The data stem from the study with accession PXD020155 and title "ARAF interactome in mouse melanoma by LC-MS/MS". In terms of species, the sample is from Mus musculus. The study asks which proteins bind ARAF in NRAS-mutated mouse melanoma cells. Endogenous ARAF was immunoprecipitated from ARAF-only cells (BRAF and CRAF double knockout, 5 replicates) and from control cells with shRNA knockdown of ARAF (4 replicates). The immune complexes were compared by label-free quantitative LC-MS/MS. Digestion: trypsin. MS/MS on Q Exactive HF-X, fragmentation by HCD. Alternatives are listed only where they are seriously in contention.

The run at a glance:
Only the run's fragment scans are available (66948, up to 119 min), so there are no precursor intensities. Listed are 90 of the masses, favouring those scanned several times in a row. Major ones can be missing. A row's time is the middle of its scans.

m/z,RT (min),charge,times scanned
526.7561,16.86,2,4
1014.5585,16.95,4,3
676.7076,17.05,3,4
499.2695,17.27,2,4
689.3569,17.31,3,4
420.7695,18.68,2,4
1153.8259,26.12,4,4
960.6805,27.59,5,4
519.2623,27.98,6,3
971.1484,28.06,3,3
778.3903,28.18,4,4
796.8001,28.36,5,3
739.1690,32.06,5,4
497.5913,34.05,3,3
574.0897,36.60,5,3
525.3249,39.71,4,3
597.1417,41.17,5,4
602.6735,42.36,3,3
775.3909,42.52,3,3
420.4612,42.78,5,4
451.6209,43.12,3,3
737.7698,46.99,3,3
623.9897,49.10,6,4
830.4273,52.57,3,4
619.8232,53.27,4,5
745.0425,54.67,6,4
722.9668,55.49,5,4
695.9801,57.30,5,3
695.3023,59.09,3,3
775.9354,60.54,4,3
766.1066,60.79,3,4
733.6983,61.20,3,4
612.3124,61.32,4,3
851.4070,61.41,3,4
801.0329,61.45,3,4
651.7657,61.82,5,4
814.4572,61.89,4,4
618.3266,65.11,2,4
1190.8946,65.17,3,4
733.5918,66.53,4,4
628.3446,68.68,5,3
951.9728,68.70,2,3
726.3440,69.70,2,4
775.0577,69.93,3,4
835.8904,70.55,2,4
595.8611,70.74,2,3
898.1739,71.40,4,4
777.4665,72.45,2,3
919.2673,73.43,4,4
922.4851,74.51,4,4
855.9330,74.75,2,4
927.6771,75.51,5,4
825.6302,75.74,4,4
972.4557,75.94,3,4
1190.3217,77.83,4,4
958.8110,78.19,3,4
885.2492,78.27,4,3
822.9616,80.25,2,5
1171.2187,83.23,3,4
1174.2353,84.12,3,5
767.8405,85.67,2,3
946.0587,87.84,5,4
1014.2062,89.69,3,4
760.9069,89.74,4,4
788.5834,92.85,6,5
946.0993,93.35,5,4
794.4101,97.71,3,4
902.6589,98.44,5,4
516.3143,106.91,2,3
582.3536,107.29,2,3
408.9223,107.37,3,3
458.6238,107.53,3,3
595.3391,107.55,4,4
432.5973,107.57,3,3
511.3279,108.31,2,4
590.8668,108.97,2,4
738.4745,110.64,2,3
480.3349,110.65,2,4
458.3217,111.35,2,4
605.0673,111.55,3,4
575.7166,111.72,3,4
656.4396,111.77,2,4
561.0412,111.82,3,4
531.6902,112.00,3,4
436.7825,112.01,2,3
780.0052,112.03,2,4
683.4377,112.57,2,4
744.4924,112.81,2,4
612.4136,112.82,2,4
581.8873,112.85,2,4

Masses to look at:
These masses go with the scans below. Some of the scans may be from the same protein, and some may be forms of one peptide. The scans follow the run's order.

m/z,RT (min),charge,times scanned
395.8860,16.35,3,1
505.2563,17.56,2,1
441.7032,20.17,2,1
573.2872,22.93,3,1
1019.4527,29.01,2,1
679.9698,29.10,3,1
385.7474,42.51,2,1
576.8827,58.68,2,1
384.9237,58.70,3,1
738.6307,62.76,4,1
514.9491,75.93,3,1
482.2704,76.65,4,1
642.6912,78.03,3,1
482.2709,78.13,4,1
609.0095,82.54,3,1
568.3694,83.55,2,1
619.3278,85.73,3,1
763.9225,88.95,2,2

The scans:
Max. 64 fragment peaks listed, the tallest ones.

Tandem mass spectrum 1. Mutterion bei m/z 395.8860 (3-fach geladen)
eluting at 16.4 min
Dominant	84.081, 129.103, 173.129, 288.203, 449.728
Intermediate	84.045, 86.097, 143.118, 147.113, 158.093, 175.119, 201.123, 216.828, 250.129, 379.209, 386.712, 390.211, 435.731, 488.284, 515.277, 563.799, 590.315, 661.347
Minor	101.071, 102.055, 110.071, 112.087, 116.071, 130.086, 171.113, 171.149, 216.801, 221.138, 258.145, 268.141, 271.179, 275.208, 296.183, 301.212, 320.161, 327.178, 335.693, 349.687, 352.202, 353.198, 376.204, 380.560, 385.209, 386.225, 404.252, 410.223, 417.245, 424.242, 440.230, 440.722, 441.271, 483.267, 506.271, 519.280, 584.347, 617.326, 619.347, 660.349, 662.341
What each peak is: immonium E-H2O = 84.045, immonium L/I = 86.097, immonium Q = 101.071, immonium E = 102.055, immonium R-NH3 = 112.087, y1-NH3 = 158.093, y1 = 175.119, b3^2 = 221.138, y2-NH3 = 271.179, y2 = 288.203, b2-NH3 = 296.183, b5^2 = 349.687, b6-H2O^2 = 376.204, b6^2 = 385.209, precursor-NH3^3 = 390.211, y3 = 417.245, b3-NH3 = 424.242, b7-H2O^2 = 440.722, b3 = 441.271, b7^2 = 449.728, y4 = 488.284, b8^2 = 506.271, y8^2 = 515.277, y5 = 617.326
Call: RRQQEAELR
ID confidence: 99%
Lower-ranked matches: none in contention
Source protein: A-kinase anchoring protein 17A (Akap17a, A0AAA9WW07)

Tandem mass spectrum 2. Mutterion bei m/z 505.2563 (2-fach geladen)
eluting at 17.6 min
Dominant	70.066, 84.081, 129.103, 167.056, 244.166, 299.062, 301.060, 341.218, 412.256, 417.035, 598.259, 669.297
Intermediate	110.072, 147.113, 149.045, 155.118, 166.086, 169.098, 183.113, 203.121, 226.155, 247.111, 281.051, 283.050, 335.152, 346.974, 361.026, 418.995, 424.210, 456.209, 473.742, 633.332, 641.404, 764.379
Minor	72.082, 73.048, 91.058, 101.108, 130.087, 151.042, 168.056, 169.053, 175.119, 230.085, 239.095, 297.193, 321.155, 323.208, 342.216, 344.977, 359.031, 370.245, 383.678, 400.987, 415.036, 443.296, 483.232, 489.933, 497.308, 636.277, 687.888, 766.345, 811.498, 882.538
What each peak is: immonium P = 70.066, immonium K-NH3 = 84.081, immonium K = 101.108, y1-H2O = 129.103, y1-NH3 = 130.087, y1 = 147.113, y2-H2O = 226.155, y2 = 244.166, y3-H2O = 323.208, b7^2 = 335.152, y3 = 341.218, b8^2 = 383.678, y4 = 412.256, b5 = 483.232, b6 = 598.259, b7 = 669.297, b8 = 766.345
Call: GRGPDDAPPK
ID confidence: 99%
Lower-ranked matches: none in contention
Source protein: A-kinase anchoring protein 17A (Akap17a, A0AAA9WW07)

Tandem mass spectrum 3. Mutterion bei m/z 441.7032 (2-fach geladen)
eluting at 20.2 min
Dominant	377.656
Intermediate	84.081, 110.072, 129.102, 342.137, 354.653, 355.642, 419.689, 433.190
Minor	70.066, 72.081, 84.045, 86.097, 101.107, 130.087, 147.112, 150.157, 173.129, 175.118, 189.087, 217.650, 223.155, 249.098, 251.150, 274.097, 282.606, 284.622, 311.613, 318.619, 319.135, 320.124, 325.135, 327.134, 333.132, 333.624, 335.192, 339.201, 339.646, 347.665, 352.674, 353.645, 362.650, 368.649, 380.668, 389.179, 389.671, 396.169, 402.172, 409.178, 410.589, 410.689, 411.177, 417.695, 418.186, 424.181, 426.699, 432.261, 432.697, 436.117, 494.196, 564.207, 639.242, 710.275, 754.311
What each peak is: none made
Call: no reliable match

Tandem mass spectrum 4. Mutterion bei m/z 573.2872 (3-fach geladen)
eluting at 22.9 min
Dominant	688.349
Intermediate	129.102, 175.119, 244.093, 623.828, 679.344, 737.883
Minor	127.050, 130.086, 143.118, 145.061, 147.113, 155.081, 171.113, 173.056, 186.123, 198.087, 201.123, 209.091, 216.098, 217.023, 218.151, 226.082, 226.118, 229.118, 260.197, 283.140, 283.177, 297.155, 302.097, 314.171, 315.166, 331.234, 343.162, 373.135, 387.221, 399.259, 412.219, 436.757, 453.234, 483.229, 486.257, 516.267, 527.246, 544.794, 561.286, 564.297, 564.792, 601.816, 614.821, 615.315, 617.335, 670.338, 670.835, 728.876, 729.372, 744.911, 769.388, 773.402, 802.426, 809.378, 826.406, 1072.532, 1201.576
What each peak is: internal-AV-CO = 143.118, a2 = 145.061, internal-AV = 171.113, b2 = 173.056, y1 = 175.119, internal-GK = 186.123, internal-VE-CO = 201.123, a3 = 216.098, b3-H2O = 226.082, internal-VE = 229.118, b3 = 244.093, a4 = 315.166, b4 = 343.162, y7^2 = 387.221, y8^2 = 436.757, y10^2 = 544.794, y11-H2O^2 = 564.297, y11-NH3^2 = 564.792, y12-H2O^2 = 614.821, y12-NH3^2 = 615.315, y6 = 617.335, y12^2 = 623.828, y13-H2O^2 = 679.344, y13^2 = 688.349, y14-H2O^2 = 728.876, y14-NH3^2 = 729.372, y14^2 = 737.883, y15^2 = 773.402
Call: GDAVETGSEVRAAGKDR
ID confidence: 99%
Lower-ranked matches: none in contention
Source protein: A-kinase anchoring protein 17A (Akap17a, A0AAA9WW07)

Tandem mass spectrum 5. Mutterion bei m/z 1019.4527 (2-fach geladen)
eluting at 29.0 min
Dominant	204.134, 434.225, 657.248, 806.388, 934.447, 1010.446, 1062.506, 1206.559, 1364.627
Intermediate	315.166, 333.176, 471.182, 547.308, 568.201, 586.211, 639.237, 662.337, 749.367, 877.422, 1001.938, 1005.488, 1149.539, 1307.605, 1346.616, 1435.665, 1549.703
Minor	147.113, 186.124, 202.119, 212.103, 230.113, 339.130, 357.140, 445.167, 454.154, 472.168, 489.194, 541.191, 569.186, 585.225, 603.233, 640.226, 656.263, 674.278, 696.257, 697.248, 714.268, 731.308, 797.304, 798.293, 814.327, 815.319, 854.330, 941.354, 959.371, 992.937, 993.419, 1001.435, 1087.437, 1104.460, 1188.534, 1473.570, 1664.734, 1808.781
What each peak is: y1 = 147.113, y2-H2O = 186.124, a2 = 202.119, y2 = 204.134, b2-H2O = 212.103, b2 = 230.113, y3-H2O = 315.166, y3 = 333.176, b4-NH3 = 357.140, y4 = 434.225, b5-H2O = 471.182, b5-NH3 = 472.168, b5 = 489.194, y5 = 547.308, b6-H2O = 585.225, b6-NH3 = 586.211, b6 = 603.233, b7-H2O = 656.263, b7-NH3 = 657.248, y6 = 662.337, b7 = 674.278, b8-NH3 = 714.268, y7 = 749.367, y8 = 806.388, b9-H2O = 814.327, b9-NH3 = 815.319, y9 = 877.422, y10 = 934.447, b11-NH3 = 959.371, y11 = 1005.488, precursor-H2O^2 = 1010.446, y12 = 1062.506, b13-NH3 = 1087.437, b13 = 1104.460, y13 = 1149.539, y14 = 1206.559, y15 = 1307.605, y16-H2O = 1346.616, y16 = 1364.627, y17 = 1435.665, b18-H2O = 1473.570, y18 = 1549.703, y19 = 1664.734, y21 = 1808.781
Call: QTGSDNAGTGSGAGAGSDITEGK
ID confidence: 99%
Lower-ranked matches: none in contention
Source protein: A-kinase anchoring protein 17A (Akap17a, A0AAA9WW07)

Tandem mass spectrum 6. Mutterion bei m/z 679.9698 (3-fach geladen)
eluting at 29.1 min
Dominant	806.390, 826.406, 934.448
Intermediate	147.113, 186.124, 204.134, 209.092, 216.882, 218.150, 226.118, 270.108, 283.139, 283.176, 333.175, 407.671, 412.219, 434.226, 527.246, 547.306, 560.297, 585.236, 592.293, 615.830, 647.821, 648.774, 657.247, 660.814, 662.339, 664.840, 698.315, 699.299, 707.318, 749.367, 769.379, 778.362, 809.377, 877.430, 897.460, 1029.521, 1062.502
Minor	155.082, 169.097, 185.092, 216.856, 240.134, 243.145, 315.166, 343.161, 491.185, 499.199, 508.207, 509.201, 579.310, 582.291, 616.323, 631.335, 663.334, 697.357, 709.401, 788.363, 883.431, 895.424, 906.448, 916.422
The same neutral mass as scan 5, at another charge and at about the same time. Recurring here: that scan's y4, y5, y6, y7, y8, y9, y10 and y12.
What each peak is: y1 = 147.113, y2-H2O = 186.124, y2 = 204.134, b3-NH3 = 270.108, y3-H2O = 315.166, y3 = 333.175, y4 = 434.226, y5 = 547.306, b6-H2O = 585.236, b7-NH3 = 657.247, y6 = 662.339, y7 = 749.367, y8 = 806.390, y9 = 877.430, y10-H2O = 916.422, y10 = 934.448, y12 = 1062.502
Call: QTGSDNAGTGSGAGAGSDITEGK
ID confidence: 99%
Lower-ranked matches: none in contention
Source protein: A-kinase anchoring protein 17A (Akap17a, A0AAA9WW07)

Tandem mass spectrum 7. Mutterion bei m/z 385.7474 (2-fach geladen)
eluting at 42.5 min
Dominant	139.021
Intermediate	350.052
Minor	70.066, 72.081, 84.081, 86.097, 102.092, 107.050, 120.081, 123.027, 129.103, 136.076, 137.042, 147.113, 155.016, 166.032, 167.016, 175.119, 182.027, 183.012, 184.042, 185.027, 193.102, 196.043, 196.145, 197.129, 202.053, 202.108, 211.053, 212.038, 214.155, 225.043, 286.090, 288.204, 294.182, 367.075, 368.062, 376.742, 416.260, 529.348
What each peak is: immonium V = 72.081, immonium L/I = 86.097, y1 = 175.119, a3 = 214.155, y2 = 288.204, precursor-H2O^2 = 376.742, y3 = 416.260, y4 = 529.348
Call: AAVLQLR
ID confidence: 65%
Lower-ranked matches: none in contention
Source protein: Neuronal pentraxin-2 (Nptx2, O70340), if the peptide is right

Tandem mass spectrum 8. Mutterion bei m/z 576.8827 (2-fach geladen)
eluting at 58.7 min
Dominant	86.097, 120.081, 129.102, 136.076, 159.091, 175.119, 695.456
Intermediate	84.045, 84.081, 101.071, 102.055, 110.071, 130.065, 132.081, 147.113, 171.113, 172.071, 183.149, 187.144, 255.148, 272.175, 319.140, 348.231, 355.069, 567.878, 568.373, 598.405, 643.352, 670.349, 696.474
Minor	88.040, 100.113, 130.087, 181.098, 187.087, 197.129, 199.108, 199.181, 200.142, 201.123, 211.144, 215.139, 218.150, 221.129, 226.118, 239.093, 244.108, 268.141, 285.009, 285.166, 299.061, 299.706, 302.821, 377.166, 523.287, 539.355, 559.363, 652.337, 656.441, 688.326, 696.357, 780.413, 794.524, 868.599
What each peak is: immonium Q-NH3 = 84.045, immonium L/I = 86.097, a1 = 101.071, y1 = 175.119, b2-NH3 = 268.141, b2 = 285.166, precursor-H2O^2 = 567.878, precursor-NH3^2 = 568.373, y6 = 656.441, b7 = 794.524, y8 = 868.599
Call: QRLVALLLAR
ID confidence: 90%
Lower-ranked matches: none in contention
Source protein: A-kinase anchoring protein 17A (Akap17a, A0AAA9WW07)

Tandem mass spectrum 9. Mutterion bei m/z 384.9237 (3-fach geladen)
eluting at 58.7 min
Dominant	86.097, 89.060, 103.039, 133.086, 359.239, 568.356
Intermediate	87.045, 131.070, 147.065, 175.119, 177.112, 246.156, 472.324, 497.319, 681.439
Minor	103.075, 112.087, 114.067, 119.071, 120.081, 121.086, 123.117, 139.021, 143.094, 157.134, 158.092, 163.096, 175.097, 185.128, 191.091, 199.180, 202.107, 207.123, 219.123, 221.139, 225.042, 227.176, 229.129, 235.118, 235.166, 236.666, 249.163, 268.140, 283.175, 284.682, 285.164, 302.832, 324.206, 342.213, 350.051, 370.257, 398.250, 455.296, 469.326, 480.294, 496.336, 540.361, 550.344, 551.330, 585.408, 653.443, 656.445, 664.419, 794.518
Same neutral mass as scan 8, in a different charge state and at about the same time. Recurring here: that scan's b2, b7, y1 and y6.
What each peak is: immonium L/I = 86.097, immonium R-NH3 = 112.087, internal-AL-CO = 157.134, y1-NH3 = 158.092, y1 = 175.119, internal-AL = 185.128, internal-LL-CO = 199.180, internal-LL = 227.176, y2-NH3 = 229.129, y4^2 = 236.666, y2 = 246.156, b4^2 = 249.163, b2-NH3 = 268.140, b5^2 = 284.682, b2 = 285.164, y3-NH3 = 342.213, y3 = 359.239, a3 = 370.257, b3 = 398.250, y4-NH3 = 455.296, a4 = 469.326, y4 = 472.324, b4-NH3 = 480.294, b4 = 497.319, a5 = 540.361, b5-H2O = 550.344, b5-NH3 = 551.330, b5 = 568.356, y5 = 585.408, a6 = 653.443, y6 = 656.445, b6-NH3 = 664.419, b6 = 681.439, b7 = 794.518
Call: QRLVALLLAR
ID confidence: 99%
Lower-ranked matches: none in contention
Source protein: A-kinase anchoring protein 17A (Akap17a, A0AAA9WW07)

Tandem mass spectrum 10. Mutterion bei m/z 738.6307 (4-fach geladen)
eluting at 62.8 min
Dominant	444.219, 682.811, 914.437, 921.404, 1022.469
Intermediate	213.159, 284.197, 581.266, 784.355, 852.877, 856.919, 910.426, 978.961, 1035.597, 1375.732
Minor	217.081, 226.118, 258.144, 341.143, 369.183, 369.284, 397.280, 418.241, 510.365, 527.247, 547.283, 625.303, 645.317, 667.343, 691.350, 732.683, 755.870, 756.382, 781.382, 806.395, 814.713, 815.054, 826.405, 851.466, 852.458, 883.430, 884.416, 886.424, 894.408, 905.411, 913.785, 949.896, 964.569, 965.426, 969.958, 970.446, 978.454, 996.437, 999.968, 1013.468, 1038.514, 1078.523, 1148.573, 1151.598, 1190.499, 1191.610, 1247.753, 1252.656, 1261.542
What each peak is: b2 = 213.159, internal-PGA = 226.118, b3 = 284.197, internal-DPGA = 341.143, a4 = 369.284, b4 = 397.280, y4 = 444.219, b5 = 510.365, internal-PRDPD = 581.266, y13^2 = 682.811, y8 = 784.355, y24^3 = 814.713, y24^3 iso1 = 815.054, y17^2 = 852.877, y27^3 = 913.785, y10 = 996.437, b12 = 1247.753
Call: LVALLLARQPGDPGADPRDPDPGADPGDR
ID confidence: 90%
Lower-ranked matches: none in contention
Source protein: A-kinase anchoring protein 17A (Akap17a, A0AAA9WW07)
Likely co-fragmented peptide: GLSEDTTEETLKESFEGSVR, charge 3, m/z 738.69; its peaks: b3 = 258.144, y4 = 418.241, y5 = 547.283, y7 = 781.382, y8 = 910.426, y9 = 1038.514, y10 = 1151.598, y11 = 1252.656

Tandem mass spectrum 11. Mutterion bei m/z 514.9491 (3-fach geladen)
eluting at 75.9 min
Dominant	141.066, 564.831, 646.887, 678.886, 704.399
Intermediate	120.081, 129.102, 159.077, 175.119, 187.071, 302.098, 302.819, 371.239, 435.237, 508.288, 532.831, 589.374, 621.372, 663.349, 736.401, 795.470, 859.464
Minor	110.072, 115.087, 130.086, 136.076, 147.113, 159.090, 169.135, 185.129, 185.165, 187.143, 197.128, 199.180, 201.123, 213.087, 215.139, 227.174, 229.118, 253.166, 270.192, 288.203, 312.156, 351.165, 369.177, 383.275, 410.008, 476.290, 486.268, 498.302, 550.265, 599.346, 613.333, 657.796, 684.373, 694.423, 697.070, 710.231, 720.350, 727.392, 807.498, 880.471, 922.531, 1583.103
What each peak is: a2 = 159.077, y1 = 175.119, b2 = 187.071, y2-H2O = 270.192, y2 = 288.203, b3 = 302.098, y3-CH4SO = 371.239, internal-LLR = 383.275, y3 = 435.237, y8-CH4SO^2 = 476.290, y4-CH4SO = 486.268, internal-DLLR = 498.302, y8^2 = 508.288, y9-CH4SO^2 = 532.831, y4 = 550.265, y9^2 = 564.831, y10-CH4SO^2 = 589.374, y5-CH4SO = 599.346, y10^2 = 621.372, y11-CH4SO^2 = 646.887, y5 = 663.349, y11^2 = 678.886, b6 = 684.373, y12-CH4SO^2 = 704.399, y12-H2O^2 = 727.392, y12^2 = 736.401, y7-CH4SO = 795.470, y7 = 859.464
Call: ADDLLRPVLDM[Oxidation]LR
ID confidence: 99%
Lower-ranked matches: none in contention
Source protein: A-kinase anchoring protein 17A (Akap17a, A0AAA9WW07)

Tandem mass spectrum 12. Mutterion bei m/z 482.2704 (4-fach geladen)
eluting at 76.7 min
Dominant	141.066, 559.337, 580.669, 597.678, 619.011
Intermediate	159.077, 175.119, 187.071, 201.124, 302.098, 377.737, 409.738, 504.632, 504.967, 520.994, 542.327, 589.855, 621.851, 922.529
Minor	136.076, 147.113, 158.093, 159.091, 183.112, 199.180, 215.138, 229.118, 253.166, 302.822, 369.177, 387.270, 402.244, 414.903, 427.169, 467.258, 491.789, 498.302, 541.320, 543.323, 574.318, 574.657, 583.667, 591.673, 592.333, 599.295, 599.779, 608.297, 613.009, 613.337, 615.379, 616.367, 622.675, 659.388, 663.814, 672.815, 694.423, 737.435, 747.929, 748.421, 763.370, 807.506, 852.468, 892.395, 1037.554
Against scan 11, this peptide measures about 383.23 Da heavier. Shared peaks include scan 11's b2, b3 and y1.
What each peak is: y1-NH3 = 158.093, a2 = 159.077, y1 = 175.119, b2 = 187.071, b3 = 302.098, y7-CH4SO^2 = 377.737, y4 = 402.244, y7^2 = 409.738, y11^3 = 414.903, internal-DLLR = 498.302, y13^3 = 504.632, y13^3 iso1 = 504.967, y5-NH3 = 541.320, y14^3 = 542.327, y15^3 = 580.669, y11-CH4SO^2 = 589.855, y11-NH3^2 = 613.337, y16^3 = 619.011, y11^2 = 621.851, y13-NH3^2 = 747.929
Call: ADDLLRPVLDM[Oxidation]LRGVAR
ID confidence: 99%
Lower-ranked matches: none in contention
Source protein: A-kinase anchoring protein 17A (Akap17a, A0AAA9WW07)

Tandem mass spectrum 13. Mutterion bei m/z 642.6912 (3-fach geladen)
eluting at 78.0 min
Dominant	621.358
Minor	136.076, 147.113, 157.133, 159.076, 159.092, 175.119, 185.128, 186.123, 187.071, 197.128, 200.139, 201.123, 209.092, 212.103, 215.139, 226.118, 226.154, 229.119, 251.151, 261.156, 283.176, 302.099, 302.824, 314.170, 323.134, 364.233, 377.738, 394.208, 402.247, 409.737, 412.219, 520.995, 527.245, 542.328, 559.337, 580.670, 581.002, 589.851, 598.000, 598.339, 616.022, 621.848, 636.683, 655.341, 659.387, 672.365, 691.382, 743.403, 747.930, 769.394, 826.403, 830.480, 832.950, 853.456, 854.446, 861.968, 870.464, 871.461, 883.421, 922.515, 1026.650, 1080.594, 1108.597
The same neutral mass as scan 12, in a different charge state. Shared peaks include that scan's b2, b3, y1, y4, y7^2, y11^2, y14^3 and y15^3.
What each peak is: a2 = 159.076, y1 = 175.119, b2 = 187.071, b3 = 302.099, y7-CH4SO^2 = 377.738, y4 = 402.247, y7^2 = 409.737, y14^3 = 542.328, y15^3 = 580.670, y15^3 iso1 = 581.002, y11-CH4SO^2 = 589.851, precursor-CH4SO^3 = 621.358, y11^2 = 621.848, precursor-H2O^3 = 636.683, y12-NH3^2 = 691.382, y13-NH3^2 = 747.930, b10 = 1108.597
Call: ADDLLRPVLDM[Oxidation]LRGVAR
ID confidence: 90%
Lower-ranked matches: none in contention
Source protein: A-kinase anchoring protein 17A (Akap17a, A0AAA9WW07)

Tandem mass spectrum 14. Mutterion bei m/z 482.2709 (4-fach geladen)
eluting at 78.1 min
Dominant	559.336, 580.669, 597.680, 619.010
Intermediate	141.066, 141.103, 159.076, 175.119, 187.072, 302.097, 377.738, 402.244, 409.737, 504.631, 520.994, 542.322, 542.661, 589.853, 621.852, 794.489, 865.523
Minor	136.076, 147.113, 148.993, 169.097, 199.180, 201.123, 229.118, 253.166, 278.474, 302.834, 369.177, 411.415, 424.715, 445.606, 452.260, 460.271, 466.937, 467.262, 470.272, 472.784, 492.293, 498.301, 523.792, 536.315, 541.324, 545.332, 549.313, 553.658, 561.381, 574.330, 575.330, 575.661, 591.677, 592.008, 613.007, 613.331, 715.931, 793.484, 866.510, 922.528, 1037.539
Same precursor as scan 12. The peaks in common include scan 12's y1, y4, y7^2, y11^2, y13^3, y14^3, y15^3 and y16^3.
What each peak is: a2 = 159.076, y1 = 175.119, b2 = 187.072, b3 = 302.097, y7-CH4SO^2 = 377.738, y4 = 402.244, y7^2 = 409.737, y12^3 = 466.937, internal-DLLR = 498.301, y13^3 = 504.631, y9^2 = 523.792, y5-NH3 = 541.324, y14^3 = 542.322, y14^3 iso1 = 542.661, y15^3 = 580.669, y11-CH4SO^2 = 589.853, y16^3 = 619.010, y11^2 = 621.852
Call: ADDLLRPVLDM[Oxidation]LRGVAR
ID confidence: 99%
Lower-ranked matches: none in contention
Source protein: A-kinase anchoring protein 17A (Akap17a, A0AAA9WW07)

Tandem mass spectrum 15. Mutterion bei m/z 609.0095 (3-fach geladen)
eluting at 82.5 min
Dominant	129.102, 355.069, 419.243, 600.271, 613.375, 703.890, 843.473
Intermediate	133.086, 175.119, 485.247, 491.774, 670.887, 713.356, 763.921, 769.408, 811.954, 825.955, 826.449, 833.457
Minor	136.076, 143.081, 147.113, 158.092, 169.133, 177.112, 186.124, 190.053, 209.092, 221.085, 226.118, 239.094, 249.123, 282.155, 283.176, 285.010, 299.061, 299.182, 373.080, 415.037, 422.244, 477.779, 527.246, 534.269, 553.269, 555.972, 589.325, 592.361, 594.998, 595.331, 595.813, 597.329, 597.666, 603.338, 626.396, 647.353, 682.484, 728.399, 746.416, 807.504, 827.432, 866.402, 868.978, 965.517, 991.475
What each peak is: b2 = 143.081, y1-NH3 = 158.092, y1 = 175.119, b3-NH3 = 282.155, b3 = 299.182, y3 = 419.243, y7^2 = 422.244, b5 = 485.247, b9^2 = 491.774, y4 = 534.269, b6 = 600.271, precursor-NH3^3 = 603.338, y10^2 = 613.375, y5 = 647.353, y11^2 = 670.887, b13^2 = 703.890, b7 = 713.356, y12^2 = 728.399, y6 = 746.416, y13^2 = 763.921, b14^2 = 769.408, b15^2 = 825.955, y14-NH3^2 = 833.457, y7 = 843.473, y15-NH3^2 = 868.978, b9-NH3 = 965.517
Call: AARADDLLRPVLDMLR
ID confidence: 99%
Lower-ranked matches: none in contention
Source protein: A-kinase anchoring protein 17A (Akap17a, A0AAA9WW07)

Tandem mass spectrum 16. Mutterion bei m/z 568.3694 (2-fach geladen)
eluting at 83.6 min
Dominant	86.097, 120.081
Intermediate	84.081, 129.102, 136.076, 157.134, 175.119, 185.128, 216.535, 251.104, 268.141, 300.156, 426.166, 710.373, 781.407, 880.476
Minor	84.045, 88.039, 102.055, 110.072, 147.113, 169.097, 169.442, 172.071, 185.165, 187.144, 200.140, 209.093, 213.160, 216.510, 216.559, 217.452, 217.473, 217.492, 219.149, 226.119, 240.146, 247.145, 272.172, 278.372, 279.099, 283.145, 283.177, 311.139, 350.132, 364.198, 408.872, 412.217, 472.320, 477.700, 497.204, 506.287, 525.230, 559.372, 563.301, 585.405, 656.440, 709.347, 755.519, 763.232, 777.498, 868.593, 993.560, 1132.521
Relative to scan 9, this peptide measures about 17.03 Da lighter. Recurring here: scan 9's y1, y4, y5 and y6. Shifted by that mass: that scan's b2 to 268.141, b7 to 777.498.
What each peak is: a1 = 84.045, immonium L/I = 86.097, y1 = 175.119, a2 = 240.146, b2 = 268.141, b3-NH3 = 364.198, y4 = 472.320, precursor-H2O^2 = 559.372, y5 = 585.405, y6 = 656.440, y7 = 755.519, b7 = 777.498, y8 = 868.593
Call: [Gln->pyro-Glu]-QRLVALLLAR
ID confidence: 99%
Lower-ranked matches: none in contention
Source protein: A-kinase anchoring protein 17A (Akap17a, A0AAA9WW07)

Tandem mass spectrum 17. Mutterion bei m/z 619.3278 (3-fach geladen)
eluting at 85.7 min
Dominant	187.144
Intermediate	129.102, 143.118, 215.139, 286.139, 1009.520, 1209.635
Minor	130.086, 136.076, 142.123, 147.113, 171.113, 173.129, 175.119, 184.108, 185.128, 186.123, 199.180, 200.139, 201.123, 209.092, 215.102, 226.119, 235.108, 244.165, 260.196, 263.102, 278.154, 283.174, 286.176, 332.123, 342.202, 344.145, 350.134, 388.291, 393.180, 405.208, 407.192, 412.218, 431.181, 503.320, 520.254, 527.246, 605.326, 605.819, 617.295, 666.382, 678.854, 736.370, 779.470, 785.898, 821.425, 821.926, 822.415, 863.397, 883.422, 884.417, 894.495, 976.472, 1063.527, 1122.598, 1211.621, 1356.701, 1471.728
What each peak is: y1-H2O = 129.102, y1-NH3 = 130.086, immonium Y = 136.076, internal-AV-CO = 143.118, y1 = 147.113, internal-AV = 171.113, internal-SL-CO = 173.129, internal-IA = 185.128, a2 = 187.144, internal-SL = 201.123, internal-VD = 215.102, b2 = 215.139, internal-FS = 235.108, y2 = 260.196, internal-DF = 263.102, internal-AVD = 286.139, b3 = 286.176, internal-DFS-H2O = 332.123, internal-LDD = 344.145, internal-DFS = 350.134, y3 = 388.291, internal-YDK = 407.192, y4 = 503.320, y10^2 = 605.326, y5 = 666.382, y11^2 = 678.854, y12^2 = 736.370, y6 = 779.470, y13^2 = 785.898, y14^2 = 821.425, y14^2 iso1 = 821.926, y7 = 894.495, y8 = 1009.520, y9 = 1122.598, y10 = 1209.635, y11 = 1356.701, y12 = 1471.728
Call: TIAVDFSLDDIYDKIK
ID confidence: 99%
Lower-ranked matches: none in contention
Source protein: Very-long-chain 3-oxoacyl-CoA reductase (Hsd17b12, O70503)

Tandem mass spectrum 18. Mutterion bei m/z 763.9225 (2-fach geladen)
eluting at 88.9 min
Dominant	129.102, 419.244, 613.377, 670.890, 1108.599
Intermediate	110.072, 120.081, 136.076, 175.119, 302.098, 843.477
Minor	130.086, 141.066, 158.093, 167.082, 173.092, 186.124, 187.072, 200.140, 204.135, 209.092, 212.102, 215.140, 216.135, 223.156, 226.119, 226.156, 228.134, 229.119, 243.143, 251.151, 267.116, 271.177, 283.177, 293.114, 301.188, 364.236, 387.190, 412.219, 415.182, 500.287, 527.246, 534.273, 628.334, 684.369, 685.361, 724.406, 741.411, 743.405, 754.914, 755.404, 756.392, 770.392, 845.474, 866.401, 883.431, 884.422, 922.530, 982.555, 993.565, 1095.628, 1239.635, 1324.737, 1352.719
Relative to scan 11, this peptide measures about 16.00 Da lighter. Recurring here: scan 11's b2, b3, b6 and y1. Shifted by that mass, divided by the ion's charge: that scan's y3 to 419.244, y4 to 534.273, y7 to 843.477, y10^2 to 613.377, y11^2 to 670.890.
What each peak is: y1-NH3 = 158.093, y1 = 175.119, b2 = 187.072, internal-DL = 229.119, y2-NH3 = 271.177, b3 = 302.098, a4 = 387.190, b4 = 415.182, y3 = 419.244, y4 = 534.273, y10^2 = 613.377, y11^2 = 670.890, b6 = 684.369, precursor-H2O^2 = 754.914, precursor-NH3^2 = 755.404, y7 = 843.477, y8-NH3 = 982.555, b9 = 993.565, y9-NH3 = 1095.628, b10 = 1108.599, b11 = 1239.635, a12 = 1324.737, b12 = 1352.719
Call: ADDLLRPVLDMLR
ID confidence: 99%
Lower-ranked matches: none in contention
Source protein: A-kinase anchoring protein 17A (Akap17a, A0AAA9WW07)

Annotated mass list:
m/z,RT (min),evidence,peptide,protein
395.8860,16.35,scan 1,RRQQEAELR,Akap17a
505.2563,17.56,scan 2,GRGPDDAPPK,Akap17a
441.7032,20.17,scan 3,not assigned,-
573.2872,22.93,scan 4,GDAVETGSEVRAAGKDR,Akap17a
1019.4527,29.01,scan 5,QTGSDNAGTGSGAGAGSDITEGK,Akap17a
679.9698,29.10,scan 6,QTGSDNAGTGSGAGAGSDITEGK,Akap17a
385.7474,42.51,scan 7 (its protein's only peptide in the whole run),AAVLQLR (uncertain),"Nptx2, if the peptide is right (rests on one peptide)"
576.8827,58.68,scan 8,QRLVALLLAR,Akap17a
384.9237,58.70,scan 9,QRLVALLLAR,Akap17a
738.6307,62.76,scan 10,LVALLLARQPGDPGADPRDPDPGADPGDR,Akap17a
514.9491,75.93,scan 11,ADDLLRPVLDM[Oxidation]LR,Akap17a
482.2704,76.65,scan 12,ADDLLRPVLDM[Oxidation]LRGVAR,Akap17a
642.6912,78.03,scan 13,ADDLLRPVLDM[Oxidation]LRGVAR,Akap17a
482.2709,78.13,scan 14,ADDLLRPVLDM[Oxidation]LRGVAR,Akap17a
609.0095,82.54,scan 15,AARADDLLRPVLDMLR,Akap17a
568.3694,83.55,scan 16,[Gln->pyro-Glu]-QRLVALLLAR,Akap17a
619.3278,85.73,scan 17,TIAVDFSLDDIYDKIK,Hsd17b12
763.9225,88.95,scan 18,ADDLLRPVLDMLR,Akap17a

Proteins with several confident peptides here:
- Scans 1, 2, 4, 5, 6, 8, 9, 10, 11, 12, 13, 14, 15, 16 and 18: 9 peptides of A-kinase anchoring protein 17A (Akap17a, A0AAA9WW07). These scans cover residues 463-471, 492-542 and 581-630 of its 717 residues.